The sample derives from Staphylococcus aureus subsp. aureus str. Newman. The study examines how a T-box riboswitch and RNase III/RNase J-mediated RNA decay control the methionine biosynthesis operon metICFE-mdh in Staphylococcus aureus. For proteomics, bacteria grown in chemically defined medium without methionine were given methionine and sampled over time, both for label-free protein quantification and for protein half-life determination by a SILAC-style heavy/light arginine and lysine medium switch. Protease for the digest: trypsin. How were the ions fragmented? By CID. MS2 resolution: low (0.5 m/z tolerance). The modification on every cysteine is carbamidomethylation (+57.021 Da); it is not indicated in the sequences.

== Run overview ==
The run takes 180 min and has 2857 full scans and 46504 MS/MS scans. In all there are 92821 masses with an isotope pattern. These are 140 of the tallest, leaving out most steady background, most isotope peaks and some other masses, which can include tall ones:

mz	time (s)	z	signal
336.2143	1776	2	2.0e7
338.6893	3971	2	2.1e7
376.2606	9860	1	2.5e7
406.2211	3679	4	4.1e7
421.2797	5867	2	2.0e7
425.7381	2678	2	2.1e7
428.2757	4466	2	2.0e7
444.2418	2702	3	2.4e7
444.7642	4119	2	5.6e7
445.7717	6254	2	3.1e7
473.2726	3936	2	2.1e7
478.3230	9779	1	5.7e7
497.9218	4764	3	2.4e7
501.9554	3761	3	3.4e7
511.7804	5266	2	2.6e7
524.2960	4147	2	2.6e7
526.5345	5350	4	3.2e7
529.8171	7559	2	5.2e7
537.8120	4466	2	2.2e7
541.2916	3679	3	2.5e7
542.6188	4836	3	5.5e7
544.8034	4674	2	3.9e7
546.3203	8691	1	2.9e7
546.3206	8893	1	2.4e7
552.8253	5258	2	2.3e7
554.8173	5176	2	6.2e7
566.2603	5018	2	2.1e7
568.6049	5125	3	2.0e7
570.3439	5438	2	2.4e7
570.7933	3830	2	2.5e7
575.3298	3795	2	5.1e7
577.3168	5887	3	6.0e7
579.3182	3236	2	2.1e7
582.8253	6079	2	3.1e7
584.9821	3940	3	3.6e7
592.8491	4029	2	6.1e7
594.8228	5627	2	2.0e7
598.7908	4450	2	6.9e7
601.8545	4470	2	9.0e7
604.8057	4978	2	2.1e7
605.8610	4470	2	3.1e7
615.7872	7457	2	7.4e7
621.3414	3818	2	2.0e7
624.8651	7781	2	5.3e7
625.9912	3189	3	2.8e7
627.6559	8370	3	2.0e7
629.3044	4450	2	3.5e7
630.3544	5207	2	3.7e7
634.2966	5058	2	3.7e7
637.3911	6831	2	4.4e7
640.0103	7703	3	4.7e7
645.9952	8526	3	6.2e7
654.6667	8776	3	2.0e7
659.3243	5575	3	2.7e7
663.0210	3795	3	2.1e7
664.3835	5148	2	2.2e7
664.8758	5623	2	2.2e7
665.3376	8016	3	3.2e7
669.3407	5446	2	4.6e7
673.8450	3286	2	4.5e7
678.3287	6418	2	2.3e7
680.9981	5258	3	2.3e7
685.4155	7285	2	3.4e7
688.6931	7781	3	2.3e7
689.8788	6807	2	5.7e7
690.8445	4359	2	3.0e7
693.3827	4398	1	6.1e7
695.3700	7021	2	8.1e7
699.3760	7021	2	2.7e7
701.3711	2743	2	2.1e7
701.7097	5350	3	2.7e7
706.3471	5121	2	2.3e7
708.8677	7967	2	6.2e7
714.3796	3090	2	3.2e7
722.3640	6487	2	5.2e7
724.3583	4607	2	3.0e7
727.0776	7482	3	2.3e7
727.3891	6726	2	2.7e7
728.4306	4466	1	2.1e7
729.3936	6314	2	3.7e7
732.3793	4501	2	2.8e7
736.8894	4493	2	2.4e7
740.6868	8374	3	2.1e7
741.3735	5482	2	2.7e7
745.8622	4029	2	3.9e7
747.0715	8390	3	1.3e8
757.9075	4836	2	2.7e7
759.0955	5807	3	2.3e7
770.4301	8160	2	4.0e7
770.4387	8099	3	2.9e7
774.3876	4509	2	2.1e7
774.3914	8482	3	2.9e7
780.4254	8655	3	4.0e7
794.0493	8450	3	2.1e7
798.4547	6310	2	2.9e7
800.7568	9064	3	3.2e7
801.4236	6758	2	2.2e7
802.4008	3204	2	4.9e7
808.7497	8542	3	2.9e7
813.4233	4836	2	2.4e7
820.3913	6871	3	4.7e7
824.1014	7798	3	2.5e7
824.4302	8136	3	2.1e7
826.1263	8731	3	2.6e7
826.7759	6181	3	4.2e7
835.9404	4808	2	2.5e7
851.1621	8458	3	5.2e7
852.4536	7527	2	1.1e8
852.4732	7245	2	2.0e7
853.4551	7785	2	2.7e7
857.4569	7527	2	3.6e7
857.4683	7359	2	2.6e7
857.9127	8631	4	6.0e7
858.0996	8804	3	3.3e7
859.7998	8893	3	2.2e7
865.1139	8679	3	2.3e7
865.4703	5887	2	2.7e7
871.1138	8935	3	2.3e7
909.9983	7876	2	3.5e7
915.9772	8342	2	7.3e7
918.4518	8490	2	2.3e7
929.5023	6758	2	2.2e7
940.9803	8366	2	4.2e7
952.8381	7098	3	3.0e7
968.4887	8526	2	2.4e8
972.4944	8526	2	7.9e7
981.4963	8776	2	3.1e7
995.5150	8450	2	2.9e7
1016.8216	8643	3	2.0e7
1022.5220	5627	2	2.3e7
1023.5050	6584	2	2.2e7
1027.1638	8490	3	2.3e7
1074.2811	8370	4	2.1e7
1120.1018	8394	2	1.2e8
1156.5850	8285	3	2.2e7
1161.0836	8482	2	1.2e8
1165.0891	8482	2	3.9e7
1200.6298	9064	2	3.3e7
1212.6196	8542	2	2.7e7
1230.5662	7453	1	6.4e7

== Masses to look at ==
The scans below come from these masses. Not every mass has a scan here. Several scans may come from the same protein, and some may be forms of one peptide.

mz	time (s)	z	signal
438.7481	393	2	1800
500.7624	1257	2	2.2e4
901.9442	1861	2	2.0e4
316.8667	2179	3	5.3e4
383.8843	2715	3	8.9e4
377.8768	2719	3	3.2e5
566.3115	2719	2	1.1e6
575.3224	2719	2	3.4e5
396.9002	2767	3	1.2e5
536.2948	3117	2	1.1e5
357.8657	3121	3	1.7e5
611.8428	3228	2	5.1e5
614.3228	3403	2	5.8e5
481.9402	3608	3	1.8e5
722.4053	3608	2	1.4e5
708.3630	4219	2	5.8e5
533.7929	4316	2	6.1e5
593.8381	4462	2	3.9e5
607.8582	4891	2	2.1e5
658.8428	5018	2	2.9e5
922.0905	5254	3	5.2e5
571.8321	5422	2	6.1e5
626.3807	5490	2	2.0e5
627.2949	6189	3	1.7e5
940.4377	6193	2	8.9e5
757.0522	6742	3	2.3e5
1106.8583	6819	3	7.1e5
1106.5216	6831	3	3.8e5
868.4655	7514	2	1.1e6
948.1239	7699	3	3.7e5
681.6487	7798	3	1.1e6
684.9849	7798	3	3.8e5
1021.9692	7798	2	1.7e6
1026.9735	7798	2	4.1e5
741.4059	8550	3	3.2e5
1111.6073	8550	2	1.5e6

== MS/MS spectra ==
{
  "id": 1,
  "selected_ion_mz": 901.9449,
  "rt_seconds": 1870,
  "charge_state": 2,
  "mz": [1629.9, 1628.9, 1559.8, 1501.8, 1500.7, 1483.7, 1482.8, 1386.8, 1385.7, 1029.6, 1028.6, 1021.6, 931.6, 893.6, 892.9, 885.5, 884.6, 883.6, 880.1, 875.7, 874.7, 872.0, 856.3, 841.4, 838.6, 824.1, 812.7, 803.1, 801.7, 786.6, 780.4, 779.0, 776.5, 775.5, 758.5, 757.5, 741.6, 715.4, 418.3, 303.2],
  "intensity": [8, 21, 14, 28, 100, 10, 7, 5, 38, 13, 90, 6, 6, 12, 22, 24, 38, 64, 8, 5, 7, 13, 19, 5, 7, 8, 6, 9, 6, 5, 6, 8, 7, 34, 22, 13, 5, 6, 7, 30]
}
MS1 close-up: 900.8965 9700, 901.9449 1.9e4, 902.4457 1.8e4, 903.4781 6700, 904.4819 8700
Peptide candidates:
1. SRPQTIVMDQNDDKR	probable, 90%
Explained peaks: 1500.7: b13+, 1028.6: b9+, 1385.7: b12+, 775.5: y6+, 303.2: y2+, 1501.8: b13+ M+1, 758.5: y6-NH3+, 892.9: precursor-H2O++, 1628.9: b14+, 1559.8: y13+, 1029.6: b9+ M+1, 757.5: y6-H2O+, 1483.7: b13-NH3+, 1629.9: b14+ M+1, 776.5: y6+ M+1, 418.3: y3+, 1482.8: b13-H2O+, 1021.6: y8+, 780.4: y13++, 1386.8: b12+ M+1

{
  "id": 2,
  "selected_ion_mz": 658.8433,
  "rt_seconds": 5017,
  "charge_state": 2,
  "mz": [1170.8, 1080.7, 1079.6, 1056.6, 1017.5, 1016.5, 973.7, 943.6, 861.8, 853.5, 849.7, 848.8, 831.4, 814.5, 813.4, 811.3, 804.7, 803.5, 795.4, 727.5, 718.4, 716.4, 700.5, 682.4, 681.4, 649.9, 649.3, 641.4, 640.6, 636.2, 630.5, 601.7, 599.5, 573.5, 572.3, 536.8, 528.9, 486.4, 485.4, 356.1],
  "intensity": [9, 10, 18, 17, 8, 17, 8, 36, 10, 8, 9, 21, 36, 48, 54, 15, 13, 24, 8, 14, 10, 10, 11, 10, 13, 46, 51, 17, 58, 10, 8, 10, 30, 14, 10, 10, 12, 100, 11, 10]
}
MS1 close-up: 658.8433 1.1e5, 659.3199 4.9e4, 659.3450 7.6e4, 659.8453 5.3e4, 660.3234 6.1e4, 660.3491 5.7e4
Peptide candidates:
1. EMIESQLPEIK	confident, 99%
Explained peaks: 486.4: y4+, 813.4: b7-H2O+, 814.5: y7+, 649.9: precursor-H2O++, 831.4: b7+, 943.6: y8+, 599.5: y5+, 1056.6: y9+, 727.5: y6+, 528.9: y9++, 485.4: b4-H2O+, 572.3: b5-H2O+, 718.4: b6+, 1170.8: b10+ or y10-NH3+

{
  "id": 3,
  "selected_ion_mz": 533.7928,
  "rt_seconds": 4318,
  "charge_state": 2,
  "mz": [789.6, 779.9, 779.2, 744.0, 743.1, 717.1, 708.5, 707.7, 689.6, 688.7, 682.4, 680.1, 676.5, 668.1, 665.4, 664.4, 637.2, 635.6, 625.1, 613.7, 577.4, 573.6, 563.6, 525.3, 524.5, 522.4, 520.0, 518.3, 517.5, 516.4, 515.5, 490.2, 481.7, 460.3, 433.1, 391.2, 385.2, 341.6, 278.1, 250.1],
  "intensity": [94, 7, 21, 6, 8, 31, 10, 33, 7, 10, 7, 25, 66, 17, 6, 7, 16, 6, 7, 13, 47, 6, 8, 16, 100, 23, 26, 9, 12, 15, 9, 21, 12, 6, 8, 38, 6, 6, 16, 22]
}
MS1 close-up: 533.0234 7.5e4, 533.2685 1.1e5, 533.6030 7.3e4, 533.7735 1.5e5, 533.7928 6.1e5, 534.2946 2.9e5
Peptide candidates:
1. NYLVSELTK	confident, 99%
Explained peaks: 524.5: precursor-H2O++, 789.6: y7+, 676.5: y6+, 577.4: y5+, 391.2: b3+, 250.1: a2+, 490.2: y4+ or b4+, 278.1: b2+

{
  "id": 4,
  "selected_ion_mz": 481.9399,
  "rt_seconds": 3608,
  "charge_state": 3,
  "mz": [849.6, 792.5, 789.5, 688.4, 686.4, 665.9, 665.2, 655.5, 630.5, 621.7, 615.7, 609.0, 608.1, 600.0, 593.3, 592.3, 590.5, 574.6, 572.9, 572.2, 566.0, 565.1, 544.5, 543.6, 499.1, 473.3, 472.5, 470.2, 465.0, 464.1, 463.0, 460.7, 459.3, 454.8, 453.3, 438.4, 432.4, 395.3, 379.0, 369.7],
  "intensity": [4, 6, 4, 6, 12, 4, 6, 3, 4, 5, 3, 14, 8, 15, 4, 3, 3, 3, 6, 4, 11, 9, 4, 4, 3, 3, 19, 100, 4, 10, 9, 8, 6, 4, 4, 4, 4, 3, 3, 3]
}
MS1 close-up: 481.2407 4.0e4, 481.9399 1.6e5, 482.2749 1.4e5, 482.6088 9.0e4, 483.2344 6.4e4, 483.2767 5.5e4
Peptide candidates:
1. VKIDAQTGEILEK	probable, 90%
Explained peaks: 600.0: y11-H2O++, 609.0: y11++, 463.0: b9-H2O++, 459.3: y8++, 688.4: y6+, 789.5: y7+, 395.3: y7++, 655.5: b6+

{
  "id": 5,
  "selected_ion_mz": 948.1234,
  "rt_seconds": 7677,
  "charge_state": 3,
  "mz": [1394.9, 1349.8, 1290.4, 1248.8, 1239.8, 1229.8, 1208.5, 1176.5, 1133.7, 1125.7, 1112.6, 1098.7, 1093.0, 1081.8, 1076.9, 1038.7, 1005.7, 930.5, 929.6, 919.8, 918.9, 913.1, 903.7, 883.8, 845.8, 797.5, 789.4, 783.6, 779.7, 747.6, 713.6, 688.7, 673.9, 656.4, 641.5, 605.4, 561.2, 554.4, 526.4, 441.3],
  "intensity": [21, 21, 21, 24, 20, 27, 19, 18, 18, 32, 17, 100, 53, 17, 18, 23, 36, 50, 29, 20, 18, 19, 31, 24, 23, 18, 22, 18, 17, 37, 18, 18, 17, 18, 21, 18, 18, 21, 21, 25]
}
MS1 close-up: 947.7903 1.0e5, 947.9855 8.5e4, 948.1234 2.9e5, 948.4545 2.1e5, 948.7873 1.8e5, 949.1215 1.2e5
Peptide candidates:
1. YHFSYDPEEIIVTN[Deamidated]GASEAIDTTLR	likely, 65%
2. YHFSYDPEEIIVTNGASEAIDTTLR at M+1	unlikely, 25%
Explained peaks for the first candidate: 747.6: b12++, 1005.7: y9+, 1248.8: y12+, 789.4: y7+, 1394.9: b11+, 641.5: b10++, 1349.8: y13+, 919.8: b16++, 1133.7: y11+, 1076.9: y10+, 605.4: y5+

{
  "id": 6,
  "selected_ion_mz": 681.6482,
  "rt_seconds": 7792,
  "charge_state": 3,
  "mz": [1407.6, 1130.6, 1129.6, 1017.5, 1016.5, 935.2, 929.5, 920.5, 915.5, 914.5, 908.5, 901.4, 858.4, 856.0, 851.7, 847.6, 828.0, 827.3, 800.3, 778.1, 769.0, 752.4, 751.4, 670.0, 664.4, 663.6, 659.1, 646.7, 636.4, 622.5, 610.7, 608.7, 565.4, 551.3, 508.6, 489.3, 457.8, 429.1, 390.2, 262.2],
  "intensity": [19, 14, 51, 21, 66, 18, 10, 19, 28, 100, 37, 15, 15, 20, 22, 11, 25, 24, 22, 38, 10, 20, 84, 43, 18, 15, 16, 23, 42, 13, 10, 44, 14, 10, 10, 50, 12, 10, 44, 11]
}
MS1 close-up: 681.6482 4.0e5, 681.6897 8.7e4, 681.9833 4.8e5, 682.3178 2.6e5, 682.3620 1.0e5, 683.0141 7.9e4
Peptide candidates:
1. NANEEELTDIYDFVQSR	confident, 99%
Explained peaks: 914.5: y7+, 751.4: y6+, 1016.5: b9+, 1129.6: b10+, 489.3: y4+, 390.2: y3+, 670.0: y11-H2O++, 636.4: y5+, 778.1: b13++, 915.5: y7+ M+1, 827.3: b14++, 646.7: b11++, 800.3: b7+, 1017.5: b9+ M+1, 752.4: y6+ M+1, 1407.6: b12+, 920.5: y15-H2O++, 935.2: b16++, 901.4: b8+, 565.4: b10++, 1130.6: b10+ M+1, 622.5: y10++, 457.8: y7++, 262.2: y2+, 769.0: b13-H2O++, 508.6: b9++, 429.1: b4+, 929.5: y15++

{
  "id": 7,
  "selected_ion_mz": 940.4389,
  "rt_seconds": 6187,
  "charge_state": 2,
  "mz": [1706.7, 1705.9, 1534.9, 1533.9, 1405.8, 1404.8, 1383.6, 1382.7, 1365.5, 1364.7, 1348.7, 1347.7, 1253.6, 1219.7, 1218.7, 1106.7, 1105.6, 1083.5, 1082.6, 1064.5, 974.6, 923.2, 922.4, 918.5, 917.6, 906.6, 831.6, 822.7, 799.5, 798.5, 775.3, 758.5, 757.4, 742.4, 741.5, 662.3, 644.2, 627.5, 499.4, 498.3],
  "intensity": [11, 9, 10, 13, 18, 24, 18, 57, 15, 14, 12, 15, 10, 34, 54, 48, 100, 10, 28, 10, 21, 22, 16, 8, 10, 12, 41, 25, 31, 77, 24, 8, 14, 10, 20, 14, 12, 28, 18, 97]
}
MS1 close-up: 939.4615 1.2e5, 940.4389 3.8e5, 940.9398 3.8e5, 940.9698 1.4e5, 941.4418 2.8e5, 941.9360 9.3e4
Peptide candidates:
1. SMQEGELCFGNEPLLR	confident, 99%
Explained peaks: 1105.6: y9+, 498.3: y4+, 798.5: y7+, 1382.7: b12+, 1218.7: y10+, 1106.7: y9+ M+1, 831.6: y14++, 1219.7: y10+ M+1, 799.5: y7+ M+1, 1082.6: b9+, 627.5: y5+, 822.7: y14-H2O++, 1404.8: y12+, 775.3: b7+, 741.5: y6+, 1383.6: b12+ M+1, 1405.8: y12+ M+1, 499.4: y4+ M+1, 1347.7: y11+, 1365.5: b12-NH3+, 757.4: b7-H2O+, 662.3: b6+, 1364.7: b12-H2O+, 1533.9: y13+, 1348.7: y11+ M+1, 644.2: b6-H2O+, 1706.7: b15+ M+1, 1083.5: b9+ M+1, 742.4: y6+ M+1, 1534.9: y13+ M+1, 1253.6: b11+, 1064.5: b9-H2O+, 1705.9: b15+, 758.5: b7-H2O+ M+1

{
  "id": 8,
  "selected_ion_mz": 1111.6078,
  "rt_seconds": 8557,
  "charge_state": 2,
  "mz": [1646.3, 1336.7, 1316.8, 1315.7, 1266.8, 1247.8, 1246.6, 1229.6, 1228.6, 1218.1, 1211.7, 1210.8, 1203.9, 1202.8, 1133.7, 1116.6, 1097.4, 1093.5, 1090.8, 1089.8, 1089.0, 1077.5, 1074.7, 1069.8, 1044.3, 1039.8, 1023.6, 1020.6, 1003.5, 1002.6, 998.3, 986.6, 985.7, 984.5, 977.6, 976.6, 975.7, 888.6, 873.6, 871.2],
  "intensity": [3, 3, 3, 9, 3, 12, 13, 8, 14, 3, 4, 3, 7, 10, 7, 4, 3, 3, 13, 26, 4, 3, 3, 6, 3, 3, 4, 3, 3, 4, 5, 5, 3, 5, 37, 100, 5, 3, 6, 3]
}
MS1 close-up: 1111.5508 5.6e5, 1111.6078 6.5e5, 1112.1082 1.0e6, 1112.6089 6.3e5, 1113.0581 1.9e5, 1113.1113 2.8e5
Peptide candidates:
1. ESLTFDDVLLIPAQSDILPK[Label:13C(6)15N(2)]	probable, 90%
Explained peaks: 976.6: y9+, 977.6: y9+ M+1, 1089.8: y10+, 1228.6: b11-H2O+, 1090.8: y10+ M+1, 1246.6: b11+, 1247.8: b11+ M+1, 1202.8: y11+, 1315.7: y12+ or a12+, 1229.6: b11-H2O+ M+1, 1133.7: b10+, 1203.9: y11+ M+1, 1002.6: b9-H2O+, 1020.6: b9+, 1003.5: b9-H2O+ M+1

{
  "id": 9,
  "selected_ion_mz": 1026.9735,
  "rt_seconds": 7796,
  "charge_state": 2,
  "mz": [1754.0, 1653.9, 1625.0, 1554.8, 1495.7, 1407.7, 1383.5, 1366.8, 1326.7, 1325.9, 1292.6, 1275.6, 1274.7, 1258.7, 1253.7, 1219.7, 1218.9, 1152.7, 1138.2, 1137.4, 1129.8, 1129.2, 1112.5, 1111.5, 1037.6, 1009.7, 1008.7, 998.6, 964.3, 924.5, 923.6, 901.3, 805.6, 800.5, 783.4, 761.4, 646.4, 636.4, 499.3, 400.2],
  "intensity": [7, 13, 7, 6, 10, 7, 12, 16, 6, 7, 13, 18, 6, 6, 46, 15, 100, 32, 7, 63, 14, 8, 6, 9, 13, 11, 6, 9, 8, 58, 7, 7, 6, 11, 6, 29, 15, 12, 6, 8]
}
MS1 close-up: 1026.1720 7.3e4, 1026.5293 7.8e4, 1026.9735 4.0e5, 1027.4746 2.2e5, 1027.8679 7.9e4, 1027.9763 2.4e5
Compared with scan 6, the neutral mass is about 10.01 Da heavier. Shared peaks include scan 6's b7+, b8+, b10+ and b12+. Shifted by that mass: that scan's y3+ to 400.2, y4+ to 499.3, y5+ to 646.4, y6+ to 761.4, y7+ to 924.5.
Peptide candidates:
1. NANEEELTDIYDFVQSR[Label:13C(6)15N(4)]	confident, 99%
Explained peaks: 924.5: y7+, 1253.7: y10+, 1152.7: y9+, 761.4: y6+, 1275.6: b11-NH3+, 1366.8: y11+, 646.4: y5+, 1129.8: b10+, 1037.6: y8+, 1653.9: b14+, 1292.6: b11+, 800.5: b7+, 1495.7: y12+, 998.6: b9-H2O+, 1111.5: b10-H2O+, 400.2: y3+, 1625.0: y13+, 1407.7: b12+, 901.3: b8+, 1274.7: b11-H2O+, 783.4: b7-NH3+, 1554.8: b13+, 499.3: y4+

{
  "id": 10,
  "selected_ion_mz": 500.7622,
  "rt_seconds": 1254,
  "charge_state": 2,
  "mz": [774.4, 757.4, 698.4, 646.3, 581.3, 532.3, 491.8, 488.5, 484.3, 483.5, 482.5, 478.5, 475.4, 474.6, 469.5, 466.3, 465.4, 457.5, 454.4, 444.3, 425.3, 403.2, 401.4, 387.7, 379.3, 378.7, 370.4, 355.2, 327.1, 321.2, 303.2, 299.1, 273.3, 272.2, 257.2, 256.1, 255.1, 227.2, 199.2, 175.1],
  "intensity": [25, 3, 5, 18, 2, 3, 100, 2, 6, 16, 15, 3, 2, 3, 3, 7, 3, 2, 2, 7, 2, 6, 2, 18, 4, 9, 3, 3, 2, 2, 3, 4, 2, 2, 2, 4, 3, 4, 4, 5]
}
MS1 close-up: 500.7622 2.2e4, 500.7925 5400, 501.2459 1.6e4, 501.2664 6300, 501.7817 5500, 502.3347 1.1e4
Peptide candidates:
1. LLQNENNR	confident, 99%
Explained peaks: 491.8: precursor-H2O++, 774.4: y6+, 646.3: y5+, 387.7: y6++, 378.7: y6-H2O++, 444.3: y7++, 403.2: y3+, 175.1: y1+, 199.2: a2+, 227.2: b2+, 532.3: y4+, 355.2: b3+, 757.4: y6-NH3+, 272.2: y2-NH3+, 581.3: b5-NH3+

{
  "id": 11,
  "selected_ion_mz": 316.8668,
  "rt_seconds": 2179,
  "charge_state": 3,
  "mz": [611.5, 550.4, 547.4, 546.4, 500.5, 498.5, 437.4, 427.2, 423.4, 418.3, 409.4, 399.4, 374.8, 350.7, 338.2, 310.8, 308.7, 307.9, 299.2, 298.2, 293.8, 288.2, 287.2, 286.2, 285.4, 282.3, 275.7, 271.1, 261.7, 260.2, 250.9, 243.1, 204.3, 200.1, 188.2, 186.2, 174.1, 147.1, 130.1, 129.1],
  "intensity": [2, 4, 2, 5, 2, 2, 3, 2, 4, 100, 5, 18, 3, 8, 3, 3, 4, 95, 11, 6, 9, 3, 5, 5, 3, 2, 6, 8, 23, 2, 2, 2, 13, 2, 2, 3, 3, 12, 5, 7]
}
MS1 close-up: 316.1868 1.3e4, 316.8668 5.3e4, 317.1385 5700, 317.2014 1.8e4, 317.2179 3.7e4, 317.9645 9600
Peptide candidates:
1. ISHLVLTR[Label:13C(6)15N(4)]	possible, 50%
2. ISHIVLTR[Label:13C(6)15N(4)]	possible, 50%
Explained peaks for the first candidate: 418.3: y7++, 399.4: y3+, 275.7: b5++, 286.2: y2+, 550.4: b5+, 338.2: b3+, 374.8: y6++, 498.5: y4+, 611.5: y5+

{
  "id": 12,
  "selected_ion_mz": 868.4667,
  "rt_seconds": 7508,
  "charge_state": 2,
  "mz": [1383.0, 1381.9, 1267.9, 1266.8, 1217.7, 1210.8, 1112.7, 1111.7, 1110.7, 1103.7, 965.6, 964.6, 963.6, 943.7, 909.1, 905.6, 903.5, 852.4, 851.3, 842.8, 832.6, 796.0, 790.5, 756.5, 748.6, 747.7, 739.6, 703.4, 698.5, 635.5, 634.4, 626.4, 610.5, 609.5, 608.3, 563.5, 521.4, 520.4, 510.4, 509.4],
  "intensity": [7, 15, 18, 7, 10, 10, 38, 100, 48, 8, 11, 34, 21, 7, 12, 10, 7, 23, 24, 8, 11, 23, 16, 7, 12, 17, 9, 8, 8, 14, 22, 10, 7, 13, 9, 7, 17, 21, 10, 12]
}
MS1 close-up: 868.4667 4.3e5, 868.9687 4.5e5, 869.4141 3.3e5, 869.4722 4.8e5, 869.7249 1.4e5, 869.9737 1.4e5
Peptide candidates:
1. ELINGVFTDINPYIK	probable, 90%
Explained peaks: 1110.7: y9+, 634.4: y5+, 963.6: y8+, 520.4: y4+, 747.7: y6+ or y13++, 609.5: b6-NH3+, 509.4: b5-H2O+, 626.4: b6+, 608.3: b6-H2O+, 756.5: b7-NH3+, 610.5: b6-NH3+ M+1, 1266.8: y11+

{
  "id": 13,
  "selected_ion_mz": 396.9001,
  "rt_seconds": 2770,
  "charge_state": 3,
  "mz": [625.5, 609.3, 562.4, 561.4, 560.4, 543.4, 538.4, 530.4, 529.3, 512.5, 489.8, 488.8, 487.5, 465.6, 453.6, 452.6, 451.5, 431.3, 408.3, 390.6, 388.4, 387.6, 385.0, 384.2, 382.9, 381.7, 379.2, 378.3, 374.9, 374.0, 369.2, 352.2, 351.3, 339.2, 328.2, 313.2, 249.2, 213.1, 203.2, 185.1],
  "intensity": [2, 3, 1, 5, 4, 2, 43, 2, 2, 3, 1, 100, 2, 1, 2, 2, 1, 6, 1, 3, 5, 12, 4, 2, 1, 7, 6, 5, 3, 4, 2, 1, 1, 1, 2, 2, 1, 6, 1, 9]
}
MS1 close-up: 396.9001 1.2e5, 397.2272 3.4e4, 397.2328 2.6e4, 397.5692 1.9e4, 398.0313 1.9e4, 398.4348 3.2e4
Peptide candidates:
1. IVDVHISHLR	confident, 99%
Explained peaks: 488.8: y8++, 538.4: y9++, 185.1: a2+, 381.7: y6++, 431.3: y7++, 512.5: y4+, 328.2: b3+, 313.2: y5++

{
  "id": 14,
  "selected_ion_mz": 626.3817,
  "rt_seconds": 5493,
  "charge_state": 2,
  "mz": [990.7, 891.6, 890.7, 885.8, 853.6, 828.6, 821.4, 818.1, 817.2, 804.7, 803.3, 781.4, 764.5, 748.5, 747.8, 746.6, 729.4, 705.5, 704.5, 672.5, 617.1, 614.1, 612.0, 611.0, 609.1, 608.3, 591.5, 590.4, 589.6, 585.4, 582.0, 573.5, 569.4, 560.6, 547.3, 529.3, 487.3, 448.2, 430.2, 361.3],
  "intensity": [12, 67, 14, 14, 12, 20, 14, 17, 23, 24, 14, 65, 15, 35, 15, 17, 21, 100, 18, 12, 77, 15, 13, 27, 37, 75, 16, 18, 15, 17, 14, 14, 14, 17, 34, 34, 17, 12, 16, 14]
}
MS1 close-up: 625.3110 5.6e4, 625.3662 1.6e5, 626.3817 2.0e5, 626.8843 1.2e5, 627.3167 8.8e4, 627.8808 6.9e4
Peptide candidates:
1. GGFVSVPVVIAAK[Label:13C(6)15N(2)]	confident, 99%
Explained peaks: 705.5: y7+, 617.1: precursor-H2O++, 608.3: y6+, 891.6: y9+, 609.1: y6+ M+1, 529.3: b6-H2O+, 547.3: b6+, 804.7: y8+, 430.2: b5-H2O+, 569.4: y11++, 361.3: b4+, 448.2: b5+, 990.7: y10+

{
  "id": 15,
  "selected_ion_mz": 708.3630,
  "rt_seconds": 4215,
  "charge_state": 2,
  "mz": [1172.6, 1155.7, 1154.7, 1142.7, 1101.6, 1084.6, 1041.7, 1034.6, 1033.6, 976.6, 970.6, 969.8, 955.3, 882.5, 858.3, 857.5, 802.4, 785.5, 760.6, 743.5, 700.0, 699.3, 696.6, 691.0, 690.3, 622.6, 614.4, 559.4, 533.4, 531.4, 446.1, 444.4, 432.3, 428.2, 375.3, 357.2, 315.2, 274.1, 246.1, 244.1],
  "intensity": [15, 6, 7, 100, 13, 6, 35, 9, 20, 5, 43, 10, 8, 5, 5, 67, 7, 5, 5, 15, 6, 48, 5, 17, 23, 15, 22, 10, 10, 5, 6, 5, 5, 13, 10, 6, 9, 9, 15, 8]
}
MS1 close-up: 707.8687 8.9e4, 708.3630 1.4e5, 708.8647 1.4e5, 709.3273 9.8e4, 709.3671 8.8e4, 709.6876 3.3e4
Peptide candidates:
1. CITALNEGLEAPK	confident, 99%
Explained peaks: 1142.7: y11+, 857.5: y8+, 699.3: precursor-H2O++, 970.6: y9+, 1041.7: y10+, 614.4: y6+, 246.1: a2+, 743.5: y7+, 1172.6: b11+, 428.2: b4-H2O+, 1101.6: b10+, 559.4: b5+, 375.3: b3+, 274.1: b2+, 315.2: y3+, 244.1: y2+, 1154.7: b11-H2O+, 802.4: b7+, 446.1: b4+, 357.2: b3-H2O+, 1084.6: b10-NH3+, 785.5: b7-NH3+, 858.3: y8+ M+1, 444.4: y4+, 531.4: a5+

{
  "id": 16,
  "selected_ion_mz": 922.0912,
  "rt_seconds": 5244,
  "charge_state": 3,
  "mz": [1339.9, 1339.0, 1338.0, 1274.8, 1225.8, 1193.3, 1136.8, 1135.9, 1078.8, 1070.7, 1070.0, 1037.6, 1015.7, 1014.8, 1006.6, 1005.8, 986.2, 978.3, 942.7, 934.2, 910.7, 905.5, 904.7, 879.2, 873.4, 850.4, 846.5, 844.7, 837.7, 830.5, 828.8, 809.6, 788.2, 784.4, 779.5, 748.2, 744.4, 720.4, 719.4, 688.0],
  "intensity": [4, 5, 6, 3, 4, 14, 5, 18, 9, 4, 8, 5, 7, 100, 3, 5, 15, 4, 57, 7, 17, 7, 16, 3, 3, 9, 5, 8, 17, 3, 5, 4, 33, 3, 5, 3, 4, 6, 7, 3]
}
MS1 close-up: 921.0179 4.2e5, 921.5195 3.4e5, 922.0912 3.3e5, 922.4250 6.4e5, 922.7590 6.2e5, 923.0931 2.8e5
Peptide candidates:
1. ESYDNQGSPIVSLTHVNNYGGQDNR	confident, 99%
Explained peaks: 1014.8: y19++, 942.7: y17++, 788.2: y14++, 1135.9: y21++, 837.7: y15++, 986.2: y18++, 1193.3: y22++, 1078.8: y20++, 850.4: y23+++, 1070.0: y20-NH3++ or y20-H2O++, 1037.6: y9+, 744.4: y13++, 978.3: b9+, 1274.8: y23++, 688.0: y12++

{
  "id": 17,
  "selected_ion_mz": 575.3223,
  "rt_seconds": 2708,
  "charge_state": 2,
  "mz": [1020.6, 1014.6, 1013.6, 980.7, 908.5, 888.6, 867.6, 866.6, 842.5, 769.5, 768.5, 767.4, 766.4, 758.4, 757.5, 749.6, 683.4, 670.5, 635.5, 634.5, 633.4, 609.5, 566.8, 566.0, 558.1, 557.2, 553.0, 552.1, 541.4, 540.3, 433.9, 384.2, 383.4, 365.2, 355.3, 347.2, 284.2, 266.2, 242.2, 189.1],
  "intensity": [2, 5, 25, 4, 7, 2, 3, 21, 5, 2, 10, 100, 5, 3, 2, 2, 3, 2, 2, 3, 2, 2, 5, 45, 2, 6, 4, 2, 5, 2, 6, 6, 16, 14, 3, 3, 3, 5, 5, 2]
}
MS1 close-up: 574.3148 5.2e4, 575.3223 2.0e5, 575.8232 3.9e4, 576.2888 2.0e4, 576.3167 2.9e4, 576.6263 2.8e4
Peptide candidates:
1. K[Label:13C(6)15N(2)]FVPEGIEGR[Label:13C(6)15N(4)]	confident, 99%
Explained peaks: 767.4: y7+, 566.0: precursor-H2O++, 1013.6: y9+, 866.6: y8+, 383.4: b3+, 365.2: b3-H2O+, 768.5: y7+ M+1, 908.5: b8+, 433.9: y8++, 541.4: y5+, 266.2: b2-H2O+, 242.2: y2+, 1014.6: y9+ M+1, 867.6: y8+ M+1, 284.2: b2+, 355.3: a3+, 670.5: y6+, 609.5: b5+

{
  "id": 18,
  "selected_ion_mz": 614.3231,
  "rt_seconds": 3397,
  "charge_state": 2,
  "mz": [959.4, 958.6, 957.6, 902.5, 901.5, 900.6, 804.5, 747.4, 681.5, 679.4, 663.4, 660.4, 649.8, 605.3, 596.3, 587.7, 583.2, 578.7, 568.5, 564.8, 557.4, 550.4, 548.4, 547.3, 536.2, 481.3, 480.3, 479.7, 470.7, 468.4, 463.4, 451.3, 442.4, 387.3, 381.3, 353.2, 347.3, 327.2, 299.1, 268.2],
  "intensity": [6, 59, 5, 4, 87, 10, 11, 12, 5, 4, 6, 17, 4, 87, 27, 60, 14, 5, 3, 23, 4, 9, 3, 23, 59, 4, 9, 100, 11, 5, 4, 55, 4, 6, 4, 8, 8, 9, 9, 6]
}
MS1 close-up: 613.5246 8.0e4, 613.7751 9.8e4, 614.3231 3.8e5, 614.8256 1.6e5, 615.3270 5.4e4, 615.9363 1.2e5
Peptide candidates:
1. VGIGPGSICTTR[Label:13C(6)15N(4)]	confident, 99%
Explained peaks: 479.7: y9++, 901.5: y8+, 605.3: precursor-H2O++, 958.6: y9+, 536.2: y10++, 451.3: y8++, 547.3: y4+, 564.8: y11++, 660.4: y5+, 747.4: y6+, 804.5: y7+, 550.4: b7-H2O+, 327.2: b4+, 387.3: y3+, 663.4: b8-H2O+, 268.2: y2-H2O+, 959.4: y9+ M+1, 681.5: b8+, 902.5: y8+ M+1, 463.4: b6-H2O+, 481.3: b6+, 442.4: y8-H2O++, 568.5: b7+, 548.4: y4+ M+1

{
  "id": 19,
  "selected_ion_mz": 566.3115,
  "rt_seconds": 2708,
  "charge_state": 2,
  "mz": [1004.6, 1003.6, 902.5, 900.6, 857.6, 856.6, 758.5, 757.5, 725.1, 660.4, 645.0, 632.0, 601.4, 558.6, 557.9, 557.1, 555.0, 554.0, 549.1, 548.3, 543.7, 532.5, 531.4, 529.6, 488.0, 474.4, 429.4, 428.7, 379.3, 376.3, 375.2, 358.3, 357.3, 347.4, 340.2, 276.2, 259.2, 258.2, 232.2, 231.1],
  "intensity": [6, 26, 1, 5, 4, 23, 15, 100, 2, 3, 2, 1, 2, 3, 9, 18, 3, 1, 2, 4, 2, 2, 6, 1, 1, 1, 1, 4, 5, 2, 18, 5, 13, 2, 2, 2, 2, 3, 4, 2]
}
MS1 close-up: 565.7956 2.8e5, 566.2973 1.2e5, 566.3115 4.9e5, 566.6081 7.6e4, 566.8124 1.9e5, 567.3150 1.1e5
Peptide candidates:
1. KFVPEGIEGR	confident, 99%
Explained peaks: 757.5: y7+, 1003.6: y9+, 856.6: y8+, 375.2: b3+, 557.1: precursor-H2O++, 758.5: y7+ M+1, 357.3: b3-H2O+, 1004.6: y9+ M+1, 531.4: y5+, 379.3: y7++, 900.6: b8+, 428.7: y8++, 232.2: y2+, 857.6: y8+ M+1, 660.4: y6+, 258.2: b2-H2O+, 276.2: b2+, 532.5: y5+ M+1, 347.4: a3+, 601.4: b5+, 376.3: b3+ M+1, 474.4: y4+

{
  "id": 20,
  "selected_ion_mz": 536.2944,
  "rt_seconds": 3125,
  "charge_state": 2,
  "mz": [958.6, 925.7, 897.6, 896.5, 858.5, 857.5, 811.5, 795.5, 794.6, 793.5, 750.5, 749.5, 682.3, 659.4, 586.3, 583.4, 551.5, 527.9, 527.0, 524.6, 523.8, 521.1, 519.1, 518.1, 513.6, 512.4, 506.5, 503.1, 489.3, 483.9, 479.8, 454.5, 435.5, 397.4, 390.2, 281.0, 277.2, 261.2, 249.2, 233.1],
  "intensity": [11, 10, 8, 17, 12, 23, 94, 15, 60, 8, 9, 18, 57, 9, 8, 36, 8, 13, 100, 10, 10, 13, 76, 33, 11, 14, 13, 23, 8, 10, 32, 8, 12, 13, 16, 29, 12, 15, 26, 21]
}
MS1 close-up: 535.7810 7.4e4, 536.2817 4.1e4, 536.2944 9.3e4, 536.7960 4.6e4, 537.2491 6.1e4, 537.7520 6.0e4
Peptide candidates:
1. IFEVAEHVK	confident, 99%
Explained peaks: 527.0: precursor-H2O++, 811.5: y7+, 682.3: y6+, 583.4: y5+, 479.8: y8++, 233.1: a2+, 390.2: b3+, 261.2: b2+, 512.4: y4+, 397.4: y7-H2O++, 958.6: y8+, 489.3: b4+, 793.5: y7-H2O+

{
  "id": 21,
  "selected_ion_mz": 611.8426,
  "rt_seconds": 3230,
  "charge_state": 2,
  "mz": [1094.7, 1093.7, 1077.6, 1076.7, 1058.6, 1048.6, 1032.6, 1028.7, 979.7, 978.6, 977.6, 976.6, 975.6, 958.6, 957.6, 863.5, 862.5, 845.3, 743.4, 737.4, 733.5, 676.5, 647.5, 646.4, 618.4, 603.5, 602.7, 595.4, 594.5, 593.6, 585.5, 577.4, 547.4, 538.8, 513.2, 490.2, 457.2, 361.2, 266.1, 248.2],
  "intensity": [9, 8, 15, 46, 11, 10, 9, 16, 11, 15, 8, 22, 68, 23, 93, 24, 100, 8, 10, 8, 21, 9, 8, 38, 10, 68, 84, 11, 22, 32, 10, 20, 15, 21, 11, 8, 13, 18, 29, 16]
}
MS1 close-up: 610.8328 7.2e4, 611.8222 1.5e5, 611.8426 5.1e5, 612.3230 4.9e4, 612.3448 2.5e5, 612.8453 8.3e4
Relative to scan 3, this peptide measures about 156.10 Da heavier. Shared peaks include that scan's y5+ and y6+. Moved by the same mass: scan 3's b3+ to 547.4 (b4+ here).
Peptide candidates:
1. RNYLVSELTK	confident, 99%
Explained peaks: 862.5: b7+, 957.6: b8-H2O+, 602.7: precursor-H2O++, 975.6: b8+, 1076.7: b9+, 646.4: b5+, 863.5: b7+ M+1, 958.6: b8-H2O+ M+1, 976.6: b8+ M+1, 733.5: b6+, 577.4: y5+, 361.2: y3+, 248.2: y2+, 1077.6: b9+ M+1, 547.4: b4+, 1058.6: b9-H2O+, 618.4: a5+, 1048.6: y9-H2O+ or a9+, 676.5: y6+, 647.5: b5+ M+1, 490.2: y4+, 845.3: b7-NH3+

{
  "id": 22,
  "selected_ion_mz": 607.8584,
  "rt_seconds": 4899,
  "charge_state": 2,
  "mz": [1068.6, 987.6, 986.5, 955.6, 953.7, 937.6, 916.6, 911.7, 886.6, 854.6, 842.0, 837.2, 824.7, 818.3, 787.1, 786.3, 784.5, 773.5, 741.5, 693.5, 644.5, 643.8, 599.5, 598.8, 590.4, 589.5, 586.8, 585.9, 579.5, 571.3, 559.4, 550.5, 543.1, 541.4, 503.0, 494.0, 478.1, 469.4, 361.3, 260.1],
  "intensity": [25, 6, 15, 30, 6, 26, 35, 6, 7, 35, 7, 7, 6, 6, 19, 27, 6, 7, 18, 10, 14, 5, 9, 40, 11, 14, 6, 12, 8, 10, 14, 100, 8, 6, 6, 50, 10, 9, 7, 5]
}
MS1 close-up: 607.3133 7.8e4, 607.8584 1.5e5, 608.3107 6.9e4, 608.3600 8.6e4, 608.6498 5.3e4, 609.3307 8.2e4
Peptide candidates:
1. DGRLEGLITIK	confident, 99%
Explained peaks: 550.5: y10++, 598.8: precursor-H2O++, 854.6: b8+, 955.6: b9+, 937.6: b9-H2O+, 1068.6: b10+, 741.5: b7+, 644.5: y6+, 571.3: b5+, 361.3: y3+, 886.6: y8+, 773.5: y7+, 541.4: y10-H2O++

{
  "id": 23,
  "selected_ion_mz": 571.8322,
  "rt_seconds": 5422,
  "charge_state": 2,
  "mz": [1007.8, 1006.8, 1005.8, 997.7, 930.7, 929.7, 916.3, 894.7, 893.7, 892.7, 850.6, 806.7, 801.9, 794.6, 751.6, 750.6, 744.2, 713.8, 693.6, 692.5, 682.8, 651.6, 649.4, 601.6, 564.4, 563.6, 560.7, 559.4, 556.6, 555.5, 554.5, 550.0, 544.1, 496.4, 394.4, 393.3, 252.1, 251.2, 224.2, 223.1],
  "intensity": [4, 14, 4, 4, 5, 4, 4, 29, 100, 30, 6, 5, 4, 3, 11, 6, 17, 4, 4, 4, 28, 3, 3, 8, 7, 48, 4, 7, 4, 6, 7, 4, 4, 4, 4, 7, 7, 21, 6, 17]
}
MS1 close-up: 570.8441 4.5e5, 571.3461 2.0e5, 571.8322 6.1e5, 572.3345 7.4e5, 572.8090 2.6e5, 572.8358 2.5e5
Peptide candidates:
1. HISLIADVFK	confident, 99%
Explained peaks: 892.7: y8+, 251.2: b2+, 223.1: a2+, 393.3: y3+, 564.4: b5+, 750.6: b7+, 692.5: y6+, 1005.8: y9+

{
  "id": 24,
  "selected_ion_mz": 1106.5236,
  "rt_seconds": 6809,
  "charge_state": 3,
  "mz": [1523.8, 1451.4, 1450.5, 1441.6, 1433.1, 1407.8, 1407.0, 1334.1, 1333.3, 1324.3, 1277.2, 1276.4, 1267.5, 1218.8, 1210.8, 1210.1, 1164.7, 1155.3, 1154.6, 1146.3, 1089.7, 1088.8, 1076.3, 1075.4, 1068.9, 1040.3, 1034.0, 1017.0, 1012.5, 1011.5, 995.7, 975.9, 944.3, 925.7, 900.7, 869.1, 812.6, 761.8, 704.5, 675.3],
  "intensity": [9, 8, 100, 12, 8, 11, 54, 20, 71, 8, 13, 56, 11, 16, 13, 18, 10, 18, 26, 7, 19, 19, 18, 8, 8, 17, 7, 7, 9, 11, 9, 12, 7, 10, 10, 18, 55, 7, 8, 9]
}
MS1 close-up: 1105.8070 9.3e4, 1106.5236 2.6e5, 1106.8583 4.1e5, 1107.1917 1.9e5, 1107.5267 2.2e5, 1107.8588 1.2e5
Peptide candidates:
1. LSAFSFNDQTGQATLITNEDENFVKDEQR	confident, 99%
Explained peaks: 1450.5: y25++, 1333.3: y23++, 1276.4: y22++, 812.6: y13++ or y21+++, 1407.0: y24++, 1154.6: y20++, 869.1: y14++, 1218.8: y21++, 975.9: y16++, 1011.5: y17++, 1164.7: y9+, 925.7: y15++, 675.3: y5+, 1523.8: y26++, 1324.3: y23-H2O++, 1075.4: y18++, 761.8: y12++

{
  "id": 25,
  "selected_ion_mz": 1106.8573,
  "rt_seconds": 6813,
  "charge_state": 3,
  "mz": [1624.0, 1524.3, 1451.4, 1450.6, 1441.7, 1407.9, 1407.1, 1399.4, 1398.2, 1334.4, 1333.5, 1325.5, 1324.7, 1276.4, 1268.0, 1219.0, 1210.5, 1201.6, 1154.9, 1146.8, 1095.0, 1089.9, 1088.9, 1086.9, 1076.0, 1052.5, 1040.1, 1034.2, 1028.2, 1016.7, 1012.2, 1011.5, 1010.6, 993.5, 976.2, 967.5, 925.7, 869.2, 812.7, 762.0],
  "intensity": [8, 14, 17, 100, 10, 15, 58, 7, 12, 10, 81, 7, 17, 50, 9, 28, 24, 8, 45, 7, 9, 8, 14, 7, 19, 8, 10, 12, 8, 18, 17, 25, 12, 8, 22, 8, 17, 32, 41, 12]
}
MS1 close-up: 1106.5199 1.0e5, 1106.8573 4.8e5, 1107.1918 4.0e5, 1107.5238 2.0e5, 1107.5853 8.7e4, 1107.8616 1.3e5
Peptide candidates:
1. LSAFSFNDQTGQ[Deamidated]ATLITNEDENFVKDEQR	possible, 40%
2. LSAFSFNDQTGQATLITN[Deamidated]EDENFVKDEQR	unlikely, 20%
3. LSAFSFNDQTGQATLITNEDEN[Deamidated]FVKDEQR	unlikely, 20%
4. LSAFSFNDQTGQATLITNEDENFVKDEQ[Deamidated]R	unlikely, 5%
Explained peaks for the first candidate: 1450.6: y25++, 1333.5: y23++, 1407.1: y24++, 1276.4: y22++, 1154.9: y20++, 812.7: y13++, 869.2: y14++, 1219.0: y21++, 1011.5: y17++ or b19-H2O++, 976.2: y16++, 1076.0: y18++, 1016.7: y26+++, 1324.7: y23-H2O++, 925.7: y15++, 1524.3: y26++, 1010.6: b9+, 762.0: y12++, 1398.2: y24-H2O++, 1441.7: y25-H2O++ or a14+, 993.5: b9-NH3+, 1624.0: y13+

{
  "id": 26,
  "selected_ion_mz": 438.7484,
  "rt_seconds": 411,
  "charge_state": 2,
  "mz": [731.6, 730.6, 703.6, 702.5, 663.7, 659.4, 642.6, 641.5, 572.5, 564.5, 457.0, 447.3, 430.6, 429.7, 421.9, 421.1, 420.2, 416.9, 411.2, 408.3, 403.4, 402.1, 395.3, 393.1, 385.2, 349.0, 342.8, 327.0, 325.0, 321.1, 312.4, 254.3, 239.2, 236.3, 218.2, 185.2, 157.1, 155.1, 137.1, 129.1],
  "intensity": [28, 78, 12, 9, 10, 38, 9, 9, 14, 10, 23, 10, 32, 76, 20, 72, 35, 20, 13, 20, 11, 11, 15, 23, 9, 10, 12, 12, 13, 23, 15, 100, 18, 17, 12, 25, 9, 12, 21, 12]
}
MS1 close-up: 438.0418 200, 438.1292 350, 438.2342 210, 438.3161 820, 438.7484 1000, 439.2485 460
Peptide candidates:
1. EPTER[Label:13C(6)15N(4)]VK[Label:13C(6)15N(2)]	probable, 85%
Explained peaks: 254.3: y2+, 429.7: precursor-H2O++, 420.2: y3+, 457.0: b4+, 137.1: y1-H2O+, 155.1: y1+

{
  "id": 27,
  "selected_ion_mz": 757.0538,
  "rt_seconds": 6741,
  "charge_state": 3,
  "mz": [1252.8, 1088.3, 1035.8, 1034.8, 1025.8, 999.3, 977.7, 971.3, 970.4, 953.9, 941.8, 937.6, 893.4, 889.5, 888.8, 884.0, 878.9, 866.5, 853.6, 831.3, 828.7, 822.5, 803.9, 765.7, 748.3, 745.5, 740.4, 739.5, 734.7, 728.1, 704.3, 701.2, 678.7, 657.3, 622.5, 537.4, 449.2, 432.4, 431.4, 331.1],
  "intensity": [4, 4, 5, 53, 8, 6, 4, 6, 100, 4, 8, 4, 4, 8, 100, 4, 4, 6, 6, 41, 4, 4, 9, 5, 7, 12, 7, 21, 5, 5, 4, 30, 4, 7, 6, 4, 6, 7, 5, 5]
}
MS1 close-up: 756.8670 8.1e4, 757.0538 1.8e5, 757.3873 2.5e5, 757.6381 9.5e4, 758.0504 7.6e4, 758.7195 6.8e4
Peptide candidates:
1. SNEYDMEPLILTLKPGASYK	probable, 90%
Explained peaks: 970.4: y17++, 888.8: y16++, 1034.8: y18++, 831.3: y15++, 701.2: y13++, 1025.8: y18-H2O++, 432.4: y8++, 622.5: y6+, 331.1: b3+, 765.7: y14++

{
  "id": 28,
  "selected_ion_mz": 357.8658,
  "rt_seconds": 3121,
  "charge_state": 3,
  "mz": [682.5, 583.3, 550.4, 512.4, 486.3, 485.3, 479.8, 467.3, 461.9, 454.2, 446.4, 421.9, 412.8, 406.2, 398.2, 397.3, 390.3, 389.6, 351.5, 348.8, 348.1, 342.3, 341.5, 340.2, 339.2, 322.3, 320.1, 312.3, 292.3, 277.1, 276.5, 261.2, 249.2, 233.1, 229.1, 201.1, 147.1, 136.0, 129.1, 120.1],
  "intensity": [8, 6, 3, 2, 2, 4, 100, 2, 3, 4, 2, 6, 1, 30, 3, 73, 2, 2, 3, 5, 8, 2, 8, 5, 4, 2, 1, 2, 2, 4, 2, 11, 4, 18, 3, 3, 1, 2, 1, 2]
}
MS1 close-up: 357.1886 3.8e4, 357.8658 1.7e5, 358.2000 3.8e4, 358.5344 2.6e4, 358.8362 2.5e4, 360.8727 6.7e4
Same neutral mass as scan 20, at another charge and at about the same time. Recurring here: scan 20's b2+, b3+, y5+, y6+ and y8++.
Peptide candidates:
1. IFEVAEHVK	confident, 99%
Explained peaks: 479.8: y8++, 397.3: y7-H2O++, 406.2: y7++, 233.1: a2+, 261.2: b2+, 341.5: y6++, 682.5: y6+, 583.3: y5+, 229.1: y2-NH3+, 120.1: imm F, 390.3: b3+

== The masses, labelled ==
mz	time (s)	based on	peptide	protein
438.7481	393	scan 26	EPTER[Label:13C(6)15N(4)]VK[Label:13C(6)15N(2)]	Hydrolase, HAD-superfamily, subfamily IIIA (A0A0H3KD20)
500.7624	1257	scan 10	LLQNENNR	Uncharacterized protein (A0A0H3K673)
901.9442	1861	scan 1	SRPQTIVMDQNDDKR	NERD domain-containing protein (A0A0H3K8W5)
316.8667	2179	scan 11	ISHLVLTR[Label:13C(6)15N(4)] (I or L uncertain)	NERD domain-containing protein (A0A0H3K8W5)
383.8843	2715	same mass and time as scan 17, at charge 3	K[Label:13C(6)15N(2)]FVPEGIEGR[Label:13C(6)15N(4)]	guaB
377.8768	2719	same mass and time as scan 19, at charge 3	KFVPEGIEGR	guaB
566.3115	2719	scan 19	KFVPEGIEGR	guaB
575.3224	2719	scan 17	K[Label:13C(6)15N(2)]FVPEGIEGR[Label:13C(6)15N(4)]	guaB
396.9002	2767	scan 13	IVDVHISHLR	phoP
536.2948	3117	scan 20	IFEVAEHVK	nadC
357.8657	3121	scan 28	IFEVAEHVK	nadC
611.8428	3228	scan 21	RNYLVSELTK	Aminotransferase (A0A0H3K7A7)
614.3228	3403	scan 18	VGIGPGSICTTR[Label:13C(6)15N(4)]	guaB
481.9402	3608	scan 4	VKIDAQTGEILEK	aur
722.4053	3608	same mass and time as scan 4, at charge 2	VKIDAQTGEILEK	aur
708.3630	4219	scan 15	CITALNEGLEAPK	Aminotransferase (A0A0H3K7A7)
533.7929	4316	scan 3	NYLVSELTK	Aminotransferase (A0A0H3K7A7)
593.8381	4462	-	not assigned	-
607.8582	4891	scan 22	DGRLEGLITIK	guaB
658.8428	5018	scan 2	EMIESQLPEIK	murG
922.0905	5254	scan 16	ESYDNQGSPIVSLTHVNNYGGQDNR	aur
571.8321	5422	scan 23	HISLIADVFK	atpH
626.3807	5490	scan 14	GGFVSVPVVIAAK[Label:13C(6)15N(2)]	murG
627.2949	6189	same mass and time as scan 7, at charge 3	SMQEGELCFGNEPLLR	nadC
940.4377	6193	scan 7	SMQEGELCFGNEPLLR	nadC
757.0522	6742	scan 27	SNEYDMEPLILTLKPGASYK	Uncharacterized protein (A0A0H3KFQ1)
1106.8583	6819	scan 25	LSAFSFNDQTGQ[Deamidated]ATLITNEDENFVKDEQR (site uncertain)	aur
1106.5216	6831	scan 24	LSAFSFNDQTGQATLITNEDENFVKDEQR	aur
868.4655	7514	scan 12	ELINGVFTDINPYIK	atpH
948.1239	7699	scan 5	YHFSYDPEEIIVTN[Deamidated]GASEAIDTTLR (uncertain)	Aminotransferase (A0A0H3K7A7)
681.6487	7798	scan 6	NANEEELTDIYDFVQSR	SAV1880
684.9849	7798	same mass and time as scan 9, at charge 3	NANEEELTDIYDFVQSR[Label:13C(6)15N(4)]	SAV1880
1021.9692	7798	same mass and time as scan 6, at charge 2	NANEEELTDIYDFVQSR	SAV1880
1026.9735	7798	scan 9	NANEEELTDIYDFVQSR[Label:13C(6)15N(4)]	SAV1880
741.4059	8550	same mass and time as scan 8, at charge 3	ESLTFDDVLLIPAQSDILPK[Label:13C(6)15N(2)]	guaB
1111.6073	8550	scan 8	ESLTFDDVLLIPAQSDILPK[Label:13C(6)15N(2)]	guaB

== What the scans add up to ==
- Scans 1 and 11: 2 peptides of NERD domain-containing protein (NWMN_1679, A0A0H3K8W5). These scans cover residues 143-150 and 192-206 of its 302 residues.
- Scans 2 and 14: 2 peptides of UDP-N-acetylglucosamine--N-acetylmuramyl-(pentapeptide) pyrophosphoryl-undecaprenol N-acetylglucosamine transferase (murG, A6QGX0). These scans cover residues 44-54 and 101-113 of its 356 residues.
- Scans 3, 5, 15 and 21: 4 peptides of Aminotransferase (NWMN_0919, A0A0H3K7A7). These scans cover residues 82-106, 273-285 and 295-304 of its 384 residues.
- Scans 4, 16, 24 and 25: 3 peptides of Neutral metalloproteinase (aur, A0A0H3KFC0). These scans cover residues 190-202, 245-273 and 296-320 of its 509 residues.
- Scans 7, 20 and 28: 2 peptides of Nicotinate phosphoribosyltransferase (nadC, A0A0H3K9A0). These scans cover residues 99-114 and 474-482 of its 489 residues.
- Scans 8, 17, 18, 19 and 22: 4 peptides of Inosine-5'-monophosphate dehydrogenase (guaB, P65169). These scans cover residues 9-28, 191-201, 299-310 and 413-422 of its 488 residues.
- Scans 12 and 23: 2 peptides of ATP synthase subunit delta (atpH, A6QIV0). These scans cover residues 59-73 and 84-93 of its 179 residues.